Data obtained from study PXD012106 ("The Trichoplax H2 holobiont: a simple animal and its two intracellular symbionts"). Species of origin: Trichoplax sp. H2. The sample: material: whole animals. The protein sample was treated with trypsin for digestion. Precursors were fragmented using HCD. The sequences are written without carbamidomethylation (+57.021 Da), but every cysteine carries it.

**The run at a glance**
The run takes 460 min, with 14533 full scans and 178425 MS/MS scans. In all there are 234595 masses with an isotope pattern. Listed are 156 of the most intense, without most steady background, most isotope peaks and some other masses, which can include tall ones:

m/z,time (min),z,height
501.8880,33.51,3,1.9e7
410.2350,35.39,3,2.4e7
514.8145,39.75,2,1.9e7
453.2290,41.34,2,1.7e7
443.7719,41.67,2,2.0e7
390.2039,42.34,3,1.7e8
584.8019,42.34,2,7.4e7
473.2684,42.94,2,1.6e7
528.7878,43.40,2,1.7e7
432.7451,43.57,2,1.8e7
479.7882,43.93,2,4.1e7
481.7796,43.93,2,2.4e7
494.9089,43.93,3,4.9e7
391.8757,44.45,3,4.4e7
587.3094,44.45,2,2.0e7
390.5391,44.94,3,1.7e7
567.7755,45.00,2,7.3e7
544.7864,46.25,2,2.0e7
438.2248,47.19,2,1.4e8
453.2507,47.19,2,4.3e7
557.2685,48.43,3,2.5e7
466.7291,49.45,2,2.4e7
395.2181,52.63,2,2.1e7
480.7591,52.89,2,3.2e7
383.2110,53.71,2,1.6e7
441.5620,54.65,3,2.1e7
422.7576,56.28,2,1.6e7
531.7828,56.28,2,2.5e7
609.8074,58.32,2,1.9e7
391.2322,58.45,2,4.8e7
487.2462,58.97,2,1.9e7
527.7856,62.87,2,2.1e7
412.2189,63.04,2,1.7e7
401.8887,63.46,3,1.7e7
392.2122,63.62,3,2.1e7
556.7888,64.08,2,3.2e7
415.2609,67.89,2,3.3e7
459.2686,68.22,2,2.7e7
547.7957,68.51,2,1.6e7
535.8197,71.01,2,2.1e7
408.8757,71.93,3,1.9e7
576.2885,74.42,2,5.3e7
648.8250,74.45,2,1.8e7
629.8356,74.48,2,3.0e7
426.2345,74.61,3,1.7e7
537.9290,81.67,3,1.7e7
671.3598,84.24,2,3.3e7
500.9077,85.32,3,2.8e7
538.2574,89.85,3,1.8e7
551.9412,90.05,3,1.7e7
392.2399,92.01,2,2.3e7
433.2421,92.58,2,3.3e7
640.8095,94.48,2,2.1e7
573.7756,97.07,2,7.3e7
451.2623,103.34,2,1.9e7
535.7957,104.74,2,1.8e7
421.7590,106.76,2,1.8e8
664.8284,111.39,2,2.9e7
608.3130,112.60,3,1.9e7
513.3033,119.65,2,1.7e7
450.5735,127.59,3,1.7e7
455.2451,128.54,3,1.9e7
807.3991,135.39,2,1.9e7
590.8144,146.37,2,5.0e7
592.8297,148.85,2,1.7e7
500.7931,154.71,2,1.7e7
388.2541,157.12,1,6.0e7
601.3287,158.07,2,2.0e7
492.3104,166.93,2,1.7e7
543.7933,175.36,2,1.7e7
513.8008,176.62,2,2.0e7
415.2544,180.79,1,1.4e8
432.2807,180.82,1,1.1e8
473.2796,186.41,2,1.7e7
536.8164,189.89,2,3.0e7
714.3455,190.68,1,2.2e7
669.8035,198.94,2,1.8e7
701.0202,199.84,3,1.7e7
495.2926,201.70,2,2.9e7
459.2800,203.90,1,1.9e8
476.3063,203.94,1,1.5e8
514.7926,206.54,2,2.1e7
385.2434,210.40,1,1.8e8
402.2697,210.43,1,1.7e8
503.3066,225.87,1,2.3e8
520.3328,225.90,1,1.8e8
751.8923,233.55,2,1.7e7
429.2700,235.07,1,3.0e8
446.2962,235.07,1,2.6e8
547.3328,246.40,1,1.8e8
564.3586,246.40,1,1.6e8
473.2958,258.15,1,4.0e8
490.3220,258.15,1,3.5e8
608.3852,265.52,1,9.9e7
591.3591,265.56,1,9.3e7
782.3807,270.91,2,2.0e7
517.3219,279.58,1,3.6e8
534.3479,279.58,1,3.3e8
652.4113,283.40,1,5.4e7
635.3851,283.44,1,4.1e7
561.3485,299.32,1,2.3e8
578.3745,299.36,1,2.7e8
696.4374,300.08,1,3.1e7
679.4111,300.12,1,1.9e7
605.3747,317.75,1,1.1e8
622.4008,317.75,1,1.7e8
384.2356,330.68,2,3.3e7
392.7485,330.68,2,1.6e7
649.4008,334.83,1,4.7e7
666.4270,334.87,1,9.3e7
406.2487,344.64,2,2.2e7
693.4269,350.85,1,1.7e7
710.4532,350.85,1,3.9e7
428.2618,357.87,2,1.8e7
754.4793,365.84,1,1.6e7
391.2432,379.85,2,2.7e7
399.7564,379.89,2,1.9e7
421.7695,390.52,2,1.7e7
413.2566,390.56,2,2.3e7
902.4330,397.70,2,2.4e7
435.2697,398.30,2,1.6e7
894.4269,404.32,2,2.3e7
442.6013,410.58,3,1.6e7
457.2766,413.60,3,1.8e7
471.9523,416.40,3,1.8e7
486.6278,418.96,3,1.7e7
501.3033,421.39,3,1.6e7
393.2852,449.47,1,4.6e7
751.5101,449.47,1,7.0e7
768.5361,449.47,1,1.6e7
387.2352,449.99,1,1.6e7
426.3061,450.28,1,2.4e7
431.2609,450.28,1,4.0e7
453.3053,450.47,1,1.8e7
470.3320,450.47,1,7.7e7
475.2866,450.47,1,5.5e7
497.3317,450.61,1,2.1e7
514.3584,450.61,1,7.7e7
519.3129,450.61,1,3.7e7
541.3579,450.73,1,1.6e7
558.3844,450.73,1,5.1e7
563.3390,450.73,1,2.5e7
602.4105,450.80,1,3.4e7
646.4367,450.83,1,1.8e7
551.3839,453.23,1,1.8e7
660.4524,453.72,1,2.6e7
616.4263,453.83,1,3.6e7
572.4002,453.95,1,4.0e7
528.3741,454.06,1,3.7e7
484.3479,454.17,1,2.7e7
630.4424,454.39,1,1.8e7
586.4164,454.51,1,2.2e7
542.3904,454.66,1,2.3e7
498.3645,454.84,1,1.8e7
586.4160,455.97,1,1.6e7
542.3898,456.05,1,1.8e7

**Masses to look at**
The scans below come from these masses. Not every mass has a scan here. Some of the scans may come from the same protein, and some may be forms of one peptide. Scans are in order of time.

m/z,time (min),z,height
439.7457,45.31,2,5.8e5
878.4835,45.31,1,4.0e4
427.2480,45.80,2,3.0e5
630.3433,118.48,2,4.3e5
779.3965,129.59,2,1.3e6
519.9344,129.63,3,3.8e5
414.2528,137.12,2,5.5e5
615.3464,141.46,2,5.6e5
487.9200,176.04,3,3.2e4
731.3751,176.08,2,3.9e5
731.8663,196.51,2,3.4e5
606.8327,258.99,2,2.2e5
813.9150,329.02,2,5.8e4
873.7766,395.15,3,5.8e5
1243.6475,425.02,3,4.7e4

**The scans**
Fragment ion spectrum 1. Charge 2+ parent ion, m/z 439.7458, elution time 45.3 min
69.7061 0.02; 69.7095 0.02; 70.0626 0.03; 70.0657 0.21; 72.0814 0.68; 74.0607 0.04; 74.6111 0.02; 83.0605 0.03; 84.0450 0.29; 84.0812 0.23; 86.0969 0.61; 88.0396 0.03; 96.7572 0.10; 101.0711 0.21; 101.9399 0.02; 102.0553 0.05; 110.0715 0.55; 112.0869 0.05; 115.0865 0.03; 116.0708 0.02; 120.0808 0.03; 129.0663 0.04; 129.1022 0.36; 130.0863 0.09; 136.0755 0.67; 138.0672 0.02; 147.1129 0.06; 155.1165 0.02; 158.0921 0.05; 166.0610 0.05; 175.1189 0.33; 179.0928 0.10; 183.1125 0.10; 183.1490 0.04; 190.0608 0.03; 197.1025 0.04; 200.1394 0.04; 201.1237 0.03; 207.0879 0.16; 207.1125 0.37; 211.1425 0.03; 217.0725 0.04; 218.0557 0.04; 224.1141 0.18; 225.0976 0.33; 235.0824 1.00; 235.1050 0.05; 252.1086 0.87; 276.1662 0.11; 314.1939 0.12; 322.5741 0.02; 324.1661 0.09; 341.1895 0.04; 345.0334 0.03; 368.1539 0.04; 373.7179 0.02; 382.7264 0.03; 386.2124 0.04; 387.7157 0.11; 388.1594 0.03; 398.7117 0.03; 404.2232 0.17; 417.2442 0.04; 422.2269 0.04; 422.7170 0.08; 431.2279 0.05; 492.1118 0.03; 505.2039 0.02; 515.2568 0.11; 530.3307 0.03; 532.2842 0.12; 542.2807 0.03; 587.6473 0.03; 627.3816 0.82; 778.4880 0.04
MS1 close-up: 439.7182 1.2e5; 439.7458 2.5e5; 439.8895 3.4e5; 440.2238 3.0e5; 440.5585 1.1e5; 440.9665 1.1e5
Potential peptides:
  NHPILER, strong, 95%
Peak assignments:
Imm-P 70.0657
Imm-E-18 84.0450
Imm-L/I 86.0969
Imm-E 102.0553
Imm-H 110.0715
Imm-R-17 112.0869
y1-17 158.0921
y1 175.1189
internal-PI-28 183.1490
internal-PI 211.1425
a2 224.1141
b2-17 235.0824
b2 252.1086
y5^2+ 314.1939
y6-18^2+ 373.7179
y6^2+ 382.7264
y3 417.2442
p-17^2+ 431.2279
y4 530.3307
y5 627.3816

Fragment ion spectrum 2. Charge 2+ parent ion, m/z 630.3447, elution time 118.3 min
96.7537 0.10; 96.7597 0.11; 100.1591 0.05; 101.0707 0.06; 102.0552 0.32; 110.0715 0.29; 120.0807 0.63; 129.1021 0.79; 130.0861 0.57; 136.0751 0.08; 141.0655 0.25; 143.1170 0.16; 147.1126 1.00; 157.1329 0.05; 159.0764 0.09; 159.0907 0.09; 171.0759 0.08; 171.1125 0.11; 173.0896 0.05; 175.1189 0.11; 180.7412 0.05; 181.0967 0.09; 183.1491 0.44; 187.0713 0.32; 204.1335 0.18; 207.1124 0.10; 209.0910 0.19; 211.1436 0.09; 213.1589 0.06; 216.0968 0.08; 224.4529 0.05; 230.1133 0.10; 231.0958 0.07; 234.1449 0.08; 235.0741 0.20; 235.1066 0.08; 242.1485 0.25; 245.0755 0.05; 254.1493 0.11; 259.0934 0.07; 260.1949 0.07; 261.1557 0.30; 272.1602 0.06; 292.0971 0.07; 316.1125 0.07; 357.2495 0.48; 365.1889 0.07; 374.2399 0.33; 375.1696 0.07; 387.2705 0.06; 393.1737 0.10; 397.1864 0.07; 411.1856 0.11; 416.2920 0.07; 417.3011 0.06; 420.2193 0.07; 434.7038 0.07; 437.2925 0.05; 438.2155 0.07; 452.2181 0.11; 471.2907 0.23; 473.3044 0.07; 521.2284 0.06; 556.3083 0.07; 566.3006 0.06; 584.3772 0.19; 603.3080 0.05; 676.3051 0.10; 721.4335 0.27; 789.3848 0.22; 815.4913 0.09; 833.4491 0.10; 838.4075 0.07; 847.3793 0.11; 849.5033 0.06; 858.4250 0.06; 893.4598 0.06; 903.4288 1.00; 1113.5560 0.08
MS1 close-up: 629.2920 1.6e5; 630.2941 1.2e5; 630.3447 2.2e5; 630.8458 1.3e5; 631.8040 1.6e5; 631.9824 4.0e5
Potential peptides:
  (-17.03)-QPTTQHLNPIK, strong, 90%
Peak assignments:
Imm-Q 101.0707
Imm-H 110.0715
y1-18 129.1021
y1-17 130.0861
y1 147.1126
a2 181.0967
internal-PI-28 183.1491
b2 209.0910
internal-PI 211.1436
internal-TQ 230.1133
y2 260.1949
y3 357.2495
internal-HLN 365.1889
b4-18 393.1737
b4 411.1856
b8^2+ 452.2181
y4 471.2907
b5-18 521.2284
y5 584.3772
b6 676.3051
y6 721.4335
b7 789.3848
b8 903.4288
b10 1113.5560

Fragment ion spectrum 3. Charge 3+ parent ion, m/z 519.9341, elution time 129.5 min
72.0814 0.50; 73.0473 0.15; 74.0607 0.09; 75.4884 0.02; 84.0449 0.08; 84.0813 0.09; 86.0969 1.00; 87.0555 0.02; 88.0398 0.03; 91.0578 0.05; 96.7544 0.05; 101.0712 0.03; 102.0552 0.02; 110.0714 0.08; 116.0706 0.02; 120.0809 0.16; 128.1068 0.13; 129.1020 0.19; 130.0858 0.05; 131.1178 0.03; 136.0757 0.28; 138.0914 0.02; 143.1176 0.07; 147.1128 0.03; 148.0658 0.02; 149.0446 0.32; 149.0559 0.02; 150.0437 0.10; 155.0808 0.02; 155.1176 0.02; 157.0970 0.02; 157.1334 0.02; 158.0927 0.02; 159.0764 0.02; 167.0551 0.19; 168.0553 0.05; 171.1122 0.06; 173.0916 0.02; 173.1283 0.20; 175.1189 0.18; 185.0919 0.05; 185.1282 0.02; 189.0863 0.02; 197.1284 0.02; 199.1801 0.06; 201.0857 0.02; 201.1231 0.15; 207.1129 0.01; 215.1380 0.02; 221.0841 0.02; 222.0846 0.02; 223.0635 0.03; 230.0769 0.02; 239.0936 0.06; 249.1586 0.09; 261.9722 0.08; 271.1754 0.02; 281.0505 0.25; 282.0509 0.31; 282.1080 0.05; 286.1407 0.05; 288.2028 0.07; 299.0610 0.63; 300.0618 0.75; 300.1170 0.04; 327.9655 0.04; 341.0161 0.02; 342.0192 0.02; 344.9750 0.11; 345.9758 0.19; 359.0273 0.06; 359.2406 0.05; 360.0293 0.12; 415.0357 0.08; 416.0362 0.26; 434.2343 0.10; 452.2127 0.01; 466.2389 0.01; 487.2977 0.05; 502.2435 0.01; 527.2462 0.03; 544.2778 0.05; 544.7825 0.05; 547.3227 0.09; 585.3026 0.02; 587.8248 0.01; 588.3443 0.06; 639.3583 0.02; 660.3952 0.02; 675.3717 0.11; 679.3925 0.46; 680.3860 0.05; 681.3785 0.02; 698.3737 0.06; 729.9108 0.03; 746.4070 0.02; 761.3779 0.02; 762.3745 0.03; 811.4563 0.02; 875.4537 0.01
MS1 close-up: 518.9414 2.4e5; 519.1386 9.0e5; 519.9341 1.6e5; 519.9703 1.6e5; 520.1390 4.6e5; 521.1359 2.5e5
Potential peptides:
  VADPSINDASTQAIR, very strong, 99%
Peak assignments:
Imm-V 72.0814
Imm-T 74.0607
Imm-Q-17 84.0449
Imm-L/I 86.0969
Imm-N 87.0555
Imm-D 88.0398
Imm-Q 101.0712
a2 143.1176
y1-17 158.0927
b2 171.1122
y1 175.1189
y2-17 271.1754
internal-DPS-18 282.1080
b3 286.1407
y2 288.2028
internal-DPS 300.1170
y3 359.2406
b5-18 452.2127
y4 487.2977
internal-PSIND 527.2462
y10^2+ 544.7825
y5 588.3443
y6 675.3717
y7 746.4070

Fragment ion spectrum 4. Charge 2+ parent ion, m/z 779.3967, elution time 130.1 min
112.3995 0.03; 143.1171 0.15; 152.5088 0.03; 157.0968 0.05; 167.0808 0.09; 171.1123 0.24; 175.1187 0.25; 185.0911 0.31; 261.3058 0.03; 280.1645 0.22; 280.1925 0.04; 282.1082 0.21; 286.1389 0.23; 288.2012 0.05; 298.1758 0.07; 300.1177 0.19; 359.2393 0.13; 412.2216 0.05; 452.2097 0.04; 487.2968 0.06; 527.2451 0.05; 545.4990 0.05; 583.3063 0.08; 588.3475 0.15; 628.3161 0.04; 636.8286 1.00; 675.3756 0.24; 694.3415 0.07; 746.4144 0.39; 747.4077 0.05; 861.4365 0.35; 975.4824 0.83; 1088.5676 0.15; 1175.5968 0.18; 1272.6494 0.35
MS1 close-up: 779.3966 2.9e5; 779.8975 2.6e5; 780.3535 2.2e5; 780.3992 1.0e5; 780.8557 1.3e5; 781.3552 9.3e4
Same neutral mass as scan 3, at another charge. Shared peaks include that scan's b3, y1, y2, y3, y4, y5, y6 and y7.
Potential peptides:
  VADPSINDASTQAIR, very strong, 99%
Peak assignments:
a2 143.1171
internal-PS-28 157.0968
internal-PS-18 167.0808
b2 171.1123
y1 175.1187
internal-PS 185.0911
internal-PSI-18 280.1645
internal-DPS-18 282.1082
b3 286.1389
y2 288.2012
internal-PSI 298.1758
internal-DPS 300.1177
y3 359.2393
b5-18 452.2097
y4 487.2968
internal-PSIND 527.2451
b6 583.3063
y5 588.3475
y12-17^2+ 628.3161
y12^2+ 636.8286
y6 675.3756
y13^2+ 694.3415
y7 746.4144
y8 861.4365
y9 975.4824
y10 1088.5676
y11 1175.5968
y12 1272.6494

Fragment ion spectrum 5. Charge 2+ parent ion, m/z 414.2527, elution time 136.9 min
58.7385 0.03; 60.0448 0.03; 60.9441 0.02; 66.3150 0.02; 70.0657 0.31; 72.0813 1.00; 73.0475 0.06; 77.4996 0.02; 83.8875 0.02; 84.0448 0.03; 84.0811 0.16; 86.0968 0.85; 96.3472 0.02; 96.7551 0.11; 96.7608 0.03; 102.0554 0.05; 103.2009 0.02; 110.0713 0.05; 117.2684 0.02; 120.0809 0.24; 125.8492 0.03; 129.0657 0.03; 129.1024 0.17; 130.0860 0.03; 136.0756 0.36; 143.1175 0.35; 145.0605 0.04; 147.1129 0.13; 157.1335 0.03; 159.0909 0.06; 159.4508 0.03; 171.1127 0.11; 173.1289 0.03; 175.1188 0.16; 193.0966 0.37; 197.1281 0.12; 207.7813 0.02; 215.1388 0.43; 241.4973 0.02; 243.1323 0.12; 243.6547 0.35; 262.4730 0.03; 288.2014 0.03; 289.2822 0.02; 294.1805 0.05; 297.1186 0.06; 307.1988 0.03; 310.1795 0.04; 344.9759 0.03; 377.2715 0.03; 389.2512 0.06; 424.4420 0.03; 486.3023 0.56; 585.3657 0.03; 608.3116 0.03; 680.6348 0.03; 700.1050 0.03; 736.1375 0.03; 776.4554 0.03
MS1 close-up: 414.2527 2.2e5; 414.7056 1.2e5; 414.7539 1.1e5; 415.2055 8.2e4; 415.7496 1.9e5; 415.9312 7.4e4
Potential peptides:
  EIVPTLR, strong, 90%
Peak assignments:
Imm-P 70.0657
Imm-V 72.0813
Imm-E-18 84.0448
Imm-L/I 86.0968
a1 102.0554
y1 175.1188
internal-VP 197.1281
a2 215.1388
b2 243.1323
y4^2+ 243.6547
y2 288.2014
y3 389.2512
y4 486.3023
y5 585.3657

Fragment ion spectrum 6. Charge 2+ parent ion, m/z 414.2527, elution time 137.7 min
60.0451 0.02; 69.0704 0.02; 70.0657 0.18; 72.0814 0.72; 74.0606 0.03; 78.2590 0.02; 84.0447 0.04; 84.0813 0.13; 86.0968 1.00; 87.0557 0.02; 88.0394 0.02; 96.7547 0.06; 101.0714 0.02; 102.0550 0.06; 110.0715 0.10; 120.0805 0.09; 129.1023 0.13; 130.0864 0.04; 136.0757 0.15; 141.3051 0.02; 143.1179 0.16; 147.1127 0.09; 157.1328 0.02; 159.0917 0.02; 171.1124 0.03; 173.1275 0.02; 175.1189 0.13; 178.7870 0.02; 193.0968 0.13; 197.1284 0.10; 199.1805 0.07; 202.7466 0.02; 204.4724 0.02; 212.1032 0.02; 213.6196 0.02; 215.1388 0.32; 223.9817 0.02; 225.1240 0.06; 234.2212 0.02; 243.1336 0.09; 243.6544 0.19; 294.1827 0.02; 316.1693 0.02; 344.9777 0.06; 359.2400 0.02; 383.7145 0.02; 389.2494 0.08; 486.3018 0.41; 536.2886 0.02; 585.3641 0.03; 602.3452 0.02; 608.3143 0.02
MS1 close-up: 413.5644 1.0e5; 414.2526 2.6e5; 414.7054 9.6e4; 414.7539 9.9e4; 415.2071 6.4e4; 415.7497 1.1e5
Same precursor as scan 5. Recurring here: scan 5's b2, y1, y3, y4, y4^2+ and y5.
Potential peptides:
  EIVPTLR, moderate, 80%
Peak assignments:
Imm-P 70.0657
Imm-V 72.0814
Imm-T 74.0606
Imm-E-18 84.0447
Imm-L/I 86.0968
a1 102.0550
y1 175.1189
internal-VP 197.1284
a2 215.1388
b2-18 225.1240
b2 243.1336
y4^2+ 243.6544
y3 389.2494
y4 486.3018
y5 585.3641

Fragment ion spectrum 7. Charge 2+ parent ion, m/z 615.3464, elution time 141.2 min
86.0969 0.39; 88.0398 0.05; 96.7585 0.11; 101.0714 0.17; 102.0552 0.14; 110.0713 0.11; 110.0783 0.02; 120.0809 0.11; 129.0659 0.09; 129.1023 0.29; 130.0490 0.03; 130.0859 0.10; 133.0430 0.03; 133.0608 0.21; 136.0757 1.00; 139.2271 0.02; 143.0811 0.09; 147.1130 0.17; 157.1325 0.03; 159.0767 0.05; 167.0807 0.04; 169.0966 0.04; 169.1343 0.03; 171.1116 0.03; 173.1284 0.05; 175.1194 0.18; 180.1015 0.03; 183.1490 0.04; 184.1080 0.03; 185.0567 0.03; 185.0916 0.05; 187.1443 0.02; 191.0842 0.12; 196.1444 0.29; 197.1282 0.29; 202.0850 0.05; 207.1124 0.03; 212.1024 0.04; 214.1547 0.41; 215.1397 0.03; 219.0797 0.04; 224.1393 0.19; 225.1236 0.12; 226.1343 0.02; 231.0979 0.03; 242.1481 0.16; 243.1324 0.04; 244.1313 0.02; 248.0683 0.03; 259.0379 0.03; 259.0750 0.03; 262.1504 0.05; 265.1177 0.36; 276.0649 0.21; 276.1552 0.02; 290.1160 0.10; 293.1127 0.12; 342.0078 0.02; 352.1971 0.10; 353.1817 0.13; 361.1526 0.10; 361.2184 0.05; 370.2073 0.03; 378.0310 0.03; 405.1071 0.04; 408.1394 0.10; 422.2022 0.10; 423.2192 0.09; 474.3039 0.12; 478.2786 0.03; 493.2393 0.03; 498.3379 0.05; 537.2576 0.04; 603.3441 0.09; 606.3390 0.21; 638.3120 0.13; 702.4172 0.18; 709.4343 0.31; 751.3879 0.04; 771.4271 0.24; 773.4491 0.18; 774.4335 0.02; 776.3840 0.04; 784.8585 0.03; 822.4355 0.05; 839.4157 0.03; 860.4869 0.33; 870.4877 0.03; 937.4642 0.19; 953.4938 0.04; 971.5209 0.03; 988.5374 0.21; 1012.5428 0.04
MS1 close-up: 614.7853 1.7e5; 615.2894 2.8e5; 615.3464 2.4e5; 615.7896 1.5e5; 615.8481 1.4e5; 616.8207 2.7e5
Potential peptides:
  QIQSAVEIVSR, very strong, 99%
Peak assignments:
Imm-L/I 86.0969
a1 101.0714
Imm-E 102.0552
y1 175.1194
a2 214.1547
b2-18 224.1393
b2-17 225.1236
b2 242.1481
y2 262.1504
b3-18 352.1971
b3-17 353.1817
y3 361.2184
b3 370.2073
y4 474.3039
y5 603.3441
p-18^2+ 606.3390
y6 702.4172
y7 773.4491
y8 860.4869
y9-17 971.5209
y9 988.5374

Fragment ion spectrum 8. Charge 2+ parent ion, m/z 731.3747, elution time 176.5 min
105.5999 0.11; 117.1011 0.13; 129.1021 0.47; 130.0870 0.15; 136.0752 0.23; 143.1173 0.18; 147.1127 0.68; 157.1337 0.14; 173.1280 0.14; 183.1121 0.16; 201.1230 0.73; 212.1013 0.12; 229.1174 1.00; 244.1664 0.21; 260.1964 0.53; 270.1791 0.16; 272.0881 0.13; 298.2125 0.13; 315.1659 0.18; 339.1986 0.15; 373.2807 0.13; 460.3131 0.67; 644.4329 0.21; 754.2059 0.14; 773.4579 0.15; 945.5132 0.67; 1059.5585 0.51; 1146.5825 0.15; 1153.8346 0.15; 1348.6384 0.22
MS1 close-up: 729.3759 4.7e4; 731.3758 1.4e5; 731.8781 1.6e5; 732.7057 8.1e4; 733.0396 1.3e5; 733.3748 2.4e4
Potential peptides:
  IDSSNGDEAISIIK, very strong, 99%
Peak assignments:
y1-18 129.1021
y1-17 130.0870
y1 147.1127
a2 201.1230
b2 229.1174
y2 260.1964
y3 373.2807
y4 460.3131
y6 644.4329
y9 945.5132
y10 1059.5585
y11 1146.5825
y13 1348.6384

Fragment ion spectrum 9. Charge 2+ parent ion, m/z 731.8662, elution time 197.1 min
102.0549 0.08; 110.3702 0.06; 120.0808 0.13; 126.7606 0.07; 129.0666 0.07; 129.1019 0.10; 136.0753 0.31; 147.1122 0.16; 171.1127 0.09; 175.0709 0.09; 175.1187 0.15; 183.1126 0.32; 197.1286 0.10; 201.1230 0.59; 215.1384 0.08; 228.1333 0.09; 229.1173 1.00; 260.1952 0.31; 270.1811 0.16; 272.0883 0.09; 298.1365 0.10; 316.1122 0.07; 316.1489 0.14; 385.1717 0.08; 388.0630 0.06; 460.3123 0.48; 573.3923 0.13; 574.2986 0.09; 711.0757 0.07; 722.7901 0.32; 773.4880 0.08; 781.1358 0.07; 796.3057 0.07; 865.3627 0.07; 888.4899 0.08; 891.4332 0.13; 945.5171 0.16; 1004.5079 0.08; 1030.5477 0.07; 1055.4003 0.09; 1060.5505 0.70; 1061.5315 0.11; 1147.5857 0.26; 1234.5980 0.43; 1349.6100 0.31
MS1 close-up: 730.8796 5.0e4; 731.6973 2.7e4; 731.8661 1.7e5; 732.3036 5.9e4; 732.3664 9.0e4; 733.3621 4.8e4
Compared with scan 8, the neutral mass is about 0.98 Da heavier. Shared peaks include that scan's b2, y1, y2, y4 and y9. Shifted by that mass: scan 8's y10 to 1060.5505, y11 to 1147.5857.
Potential peptides:
  IDSSN(+0.98)GDEAISIIK, very strong, 99%
Peak assignments:
Imm-E 102.0549
y1-18 129.1019
y1 147.1122
internal-SS 175.0709
a2 201.1230
b2 229.1173
y2 260.1952
b3-18 298.1365
internal-DEA 316.1122
b3 316.1489
b4-18 385.1717
y4 460.3123
y5 573.3923
y11^2+ 574.2986
y7 773.4880
y8 888.4899
y9 945.5171
y10 1060.5505
y11 1147.5857
y12 1234.5980

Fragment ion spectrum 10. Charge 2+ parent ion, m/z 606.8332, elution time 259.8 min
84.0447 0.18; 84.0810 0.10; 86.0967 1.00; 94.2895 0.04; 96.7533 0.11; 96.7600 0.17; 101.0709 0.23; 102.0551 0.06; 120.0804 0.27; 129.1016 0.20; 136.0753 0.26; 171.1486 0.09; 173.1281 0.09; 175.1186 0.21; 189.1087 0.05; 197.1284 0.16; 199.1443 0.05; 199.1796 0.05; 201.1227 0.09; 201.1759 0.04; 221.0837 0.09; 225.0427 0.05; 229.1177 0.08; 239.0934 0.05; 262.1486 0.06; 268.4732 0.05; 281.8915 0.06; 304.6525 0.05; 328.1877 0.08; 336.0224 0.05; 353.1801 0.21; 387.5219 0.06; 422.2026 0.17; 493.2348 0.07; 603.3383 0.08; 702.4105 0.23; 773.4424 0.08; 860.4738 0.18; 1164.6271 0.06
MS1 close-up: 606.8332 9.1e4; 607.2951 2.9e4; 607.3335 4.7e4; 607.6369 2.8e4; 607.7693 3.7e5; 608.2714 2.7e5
Compared with scan 7, the neutral mass is about 17.03 Da lighter. Recurring here: that scan's y1, y2, y5, y6, y7 and y8. Moved by the same mass: scan 7's b3 to 353.1801.
Potential peptides:
  (-17.03)-QIQSAVEIVSR, very strong, 99%
Peak assignments:
a1 84.0447
Imm-L/I 86.0967
Imm-Q 101.0709
Imm-E 102.0551
y1 175.1186
a2 197.1284
internal-VE-28 201.1227
internal-VE 229.1177
y2 262.1486
b3 353.1801
b4-18 422.2026
b5-18 493.2348
y5 603.3383
y6 702.4105
y7 773.4424
y8 860.4738

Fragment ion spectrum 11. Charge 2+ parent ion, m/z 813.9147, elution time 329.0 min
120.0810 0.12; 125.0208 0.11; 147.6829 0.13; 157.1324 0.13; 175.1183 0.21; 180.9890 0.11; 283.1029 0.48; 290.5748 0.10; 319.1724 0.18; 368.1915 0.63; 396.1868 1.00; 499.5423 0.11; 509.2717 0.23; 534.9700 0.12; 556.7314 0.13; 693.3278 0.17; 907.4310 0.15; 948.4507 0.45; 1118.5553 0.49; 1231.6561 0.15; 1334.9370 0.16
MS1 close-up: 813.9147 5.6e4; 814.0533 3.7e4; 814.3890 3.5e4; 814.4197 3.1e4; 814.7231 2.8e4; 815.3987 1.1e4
Potential peptides:
  (-17.03)-QNGIIAVDNTLWSGR, strong, 90%
Peak assignments:
y1 175.1183
b3 283.1029
y3 319.1724
a4 368.1915
b4 396.1868
b5 509.2717
y8 948.4507
y10 1118.5553

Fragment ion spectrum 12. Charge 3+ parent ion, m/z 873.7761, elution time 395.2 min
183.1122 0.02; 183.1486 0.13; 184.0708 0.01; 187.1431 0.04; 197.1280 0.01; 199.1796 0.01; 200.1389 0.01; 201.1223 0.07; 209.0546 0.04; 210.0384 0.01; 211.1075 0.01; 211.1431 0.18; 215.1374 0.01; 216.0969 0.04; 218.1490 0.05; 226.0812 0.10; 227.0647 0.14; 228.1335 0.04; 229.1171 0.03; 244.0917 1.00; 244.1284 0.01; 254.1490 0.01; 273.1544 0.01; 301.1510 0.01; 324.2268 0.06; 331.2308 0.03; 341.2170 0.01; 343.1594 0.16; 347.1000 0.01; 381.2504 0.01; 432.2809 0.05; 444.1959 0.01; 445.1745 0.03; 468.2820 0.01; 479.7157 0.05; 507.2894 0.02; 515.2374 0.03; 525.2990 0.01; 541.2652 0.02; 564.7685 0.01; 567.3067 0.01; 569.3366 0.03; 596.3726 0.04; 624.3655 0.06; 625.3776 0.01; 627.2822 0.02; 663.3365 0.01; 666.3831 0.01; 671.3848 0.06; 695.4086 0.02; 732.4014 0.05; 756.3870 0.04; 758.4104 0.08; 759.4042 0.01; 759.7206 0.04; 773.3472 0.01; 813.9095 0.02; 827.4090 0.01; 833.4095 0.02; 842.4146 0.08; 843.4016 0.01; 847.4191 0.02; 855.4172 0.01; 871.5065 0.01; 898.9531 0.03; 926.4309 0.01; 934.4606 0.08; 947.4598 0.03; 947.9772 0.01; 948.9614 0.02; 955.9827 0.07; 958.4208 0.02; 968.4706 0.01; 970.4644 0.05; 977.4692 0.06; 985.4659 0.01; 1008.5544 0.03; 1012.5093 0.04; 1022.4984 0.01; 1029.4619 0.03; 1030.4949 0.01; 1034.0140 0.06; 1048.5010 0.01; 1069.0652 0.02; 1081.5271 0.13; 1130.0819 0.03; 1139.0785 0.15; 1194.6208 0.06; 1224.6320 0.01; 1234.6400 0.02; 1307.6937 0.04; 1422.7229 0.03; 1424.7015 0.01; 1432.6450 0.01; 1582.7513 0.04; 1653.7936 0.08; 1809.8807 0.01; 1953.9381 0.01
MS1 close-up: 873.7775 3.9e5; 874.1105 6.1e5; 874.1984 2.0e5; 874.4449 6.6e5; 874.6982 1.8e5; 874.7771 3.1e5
Potential peptides:
  DQVPLLGSGVACDLLFSDYHTIAK, very strong, 99%
Peak assignments:
internal-PL-28 183.1486
internal-TI-28 187.1431
internal-VP 197.1280
y2-18 200.1389
y2-17 201.1223
internal-PL 211.1431
internal-TI 215.1374
a2 216.0969
y2 218.1490
b2-18 226.0812
b2-17 227.0647
internal-QV 228.1335
internal-DL 229.1171
b2 244.0917
internal-SGV 244.1284
internal-GSGV 301.1510
internal-PLL 324.2268
y3 331.2308
b3 343.1594
internal-ACD 347.1000
internal-PLLG 381.2504
y4 432.2809
internal-PLLGS 468.2820
internal-PLLGSG 525.2990
y9^2+ 541.2652
y5 569.3366
b6 666.3831
y6 732.4014
y21^3+ 759.7206
y7 847.4191
y8 934.4606
y17^2+ 948.9614
y18-18^2+ 968.4706
y18^2+ 977.4692
y19^2+ 1034.0140
y9 1081.5271
y21-18^2+ 1130.0819
y21^2+ 1139.0785
y10 1194.6208
y11 1307.6937
y12 1422.7229
y13 1582.7513
y14 1653.7936
y16 1809.8807
y18 1953.9381

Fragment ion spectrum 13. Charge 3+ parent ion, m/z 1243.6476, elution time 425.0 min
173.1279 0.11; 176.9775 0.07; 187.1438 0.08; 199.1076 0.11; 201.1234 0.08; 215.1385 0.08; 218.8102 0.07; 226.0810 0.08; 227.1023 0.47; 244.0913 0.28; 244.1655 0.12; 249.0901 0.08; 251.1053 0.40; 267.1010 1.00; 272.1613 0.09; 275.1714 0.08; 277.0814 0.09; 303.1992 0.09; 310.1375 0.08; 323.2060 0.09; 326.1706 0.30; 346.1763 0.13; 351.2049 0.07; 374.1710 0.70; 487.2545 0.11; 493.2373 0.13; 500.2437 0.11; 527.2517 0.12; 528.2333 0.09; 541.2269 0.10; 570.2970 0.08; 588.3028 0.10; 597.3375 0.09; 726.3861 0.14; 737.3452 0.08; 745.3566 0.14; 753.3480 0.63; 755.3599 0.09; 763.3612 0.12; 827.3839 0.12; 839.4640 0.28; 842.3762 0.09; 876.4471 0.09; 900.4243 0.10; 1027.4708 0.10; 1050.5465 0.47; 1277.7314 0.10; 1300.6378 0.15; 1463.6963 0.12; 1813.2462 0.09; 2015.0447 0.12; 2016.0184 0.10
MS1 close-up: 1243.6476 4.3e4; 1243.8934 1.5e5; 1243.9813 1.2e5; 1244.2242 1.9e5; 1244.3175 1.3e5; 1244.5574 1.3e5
Potential peptides:
  AIYEAASGIPGPVFVELPIDILYSYPSVSTEFVGK, weak, 60%
Peak assignments:
y3 303.1992
b8-18 745.3566
b8 763.3612
b9 876.4471
y10 1050.5465
y12 1300.6378
y13 1463.6963
y18 2015.0447

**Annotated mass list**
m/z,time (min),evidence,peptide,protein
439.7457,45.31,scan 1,NHPILER,Caffeoyl-CoA O-methyltransferase (B3SD90)
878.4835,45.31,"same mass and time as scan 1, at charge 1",NHPILER,Caffeoyl-CoA O-methyltransferase (B3SD90)
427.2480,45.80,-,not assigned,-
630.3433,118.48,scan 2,(-17.03)-QPTTQHLNPIK,2-hydroxyacyl-CoA lyase 2 (B3RKI2)
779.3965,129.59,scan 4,VADPSINDASTQAIR,Caffeoyl-CoA O-methyltransferase (B3SD90)
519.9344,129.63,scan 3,VADPSINDASTQAIR,Caffeoyl-CoA O-methyltransferase (B3SD90)
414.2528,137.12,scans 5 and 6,EIVPTLR,2-hydroxyacyl-CoA lyase 2 (B3RKI2)
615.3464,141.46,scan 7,QIQSAVEIVSR,2-hydroxyacyl-CoA lyase 2 (B3RKI2)
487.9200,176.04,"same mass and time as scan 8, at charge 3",IDSSNGDEAISIIK,2-hydroxyacyl-CoA lyase 2 (B3RKI2)
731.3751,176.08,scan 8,IDSSNGDEAISIIK,2-hydroxyacyl-CoA lyase 2 (B3RKI2)
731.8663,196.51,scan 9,IDSSN(+0.98)GDEAISIIK,2-hydroxyacyl-CoA lyase 2 (B3RKI2)
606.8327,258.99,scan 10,(-17.03)-QIQSAVEIVSR,2-hydroxyacyl-CoA lyase 2 (B3RKI2)
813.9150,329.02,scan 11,(-17.03)-QNGIIAVDNTLWSGR,Caffeoyl-CoA O-methyltransferase (B3SD90)
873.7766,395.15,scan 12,DQVPLLGSGVACDLLFSDYHTIAK,2-hydroxyacyl-CoA lyase 2 (B3RKI2)
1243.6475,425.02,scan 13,AIYEAASGIPGPVFVELPIDILYSYPSVSTEFVGK (uncertain),"2-hydroxyacyl-CoA lyase 2 (B3RKI2), if the peptide is right"

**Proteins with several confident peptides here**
- Scans 1, 3, 4 and 11: 3 peptides of Caffeoyl-CoA O-methyltransferase (TRIADDRAFT_38523, B3SD90, Trichoplax adhaerens). These scans cover residues 20-26 and 158-187 of its 216 residues.
- Scans 2, 5, 7, 8, 9, 10 and 12: 5 peptides of 2-hydroxyacyl-CoA lyase 2 (TRIADDRAFT_51690, B3RKI2, Trichoplax adhaerens). These scans cover residues 207-213, 295-305, 462-472, 580-603 and 612-625 of its 655 residues. Scans 6 and 13 may belong here too.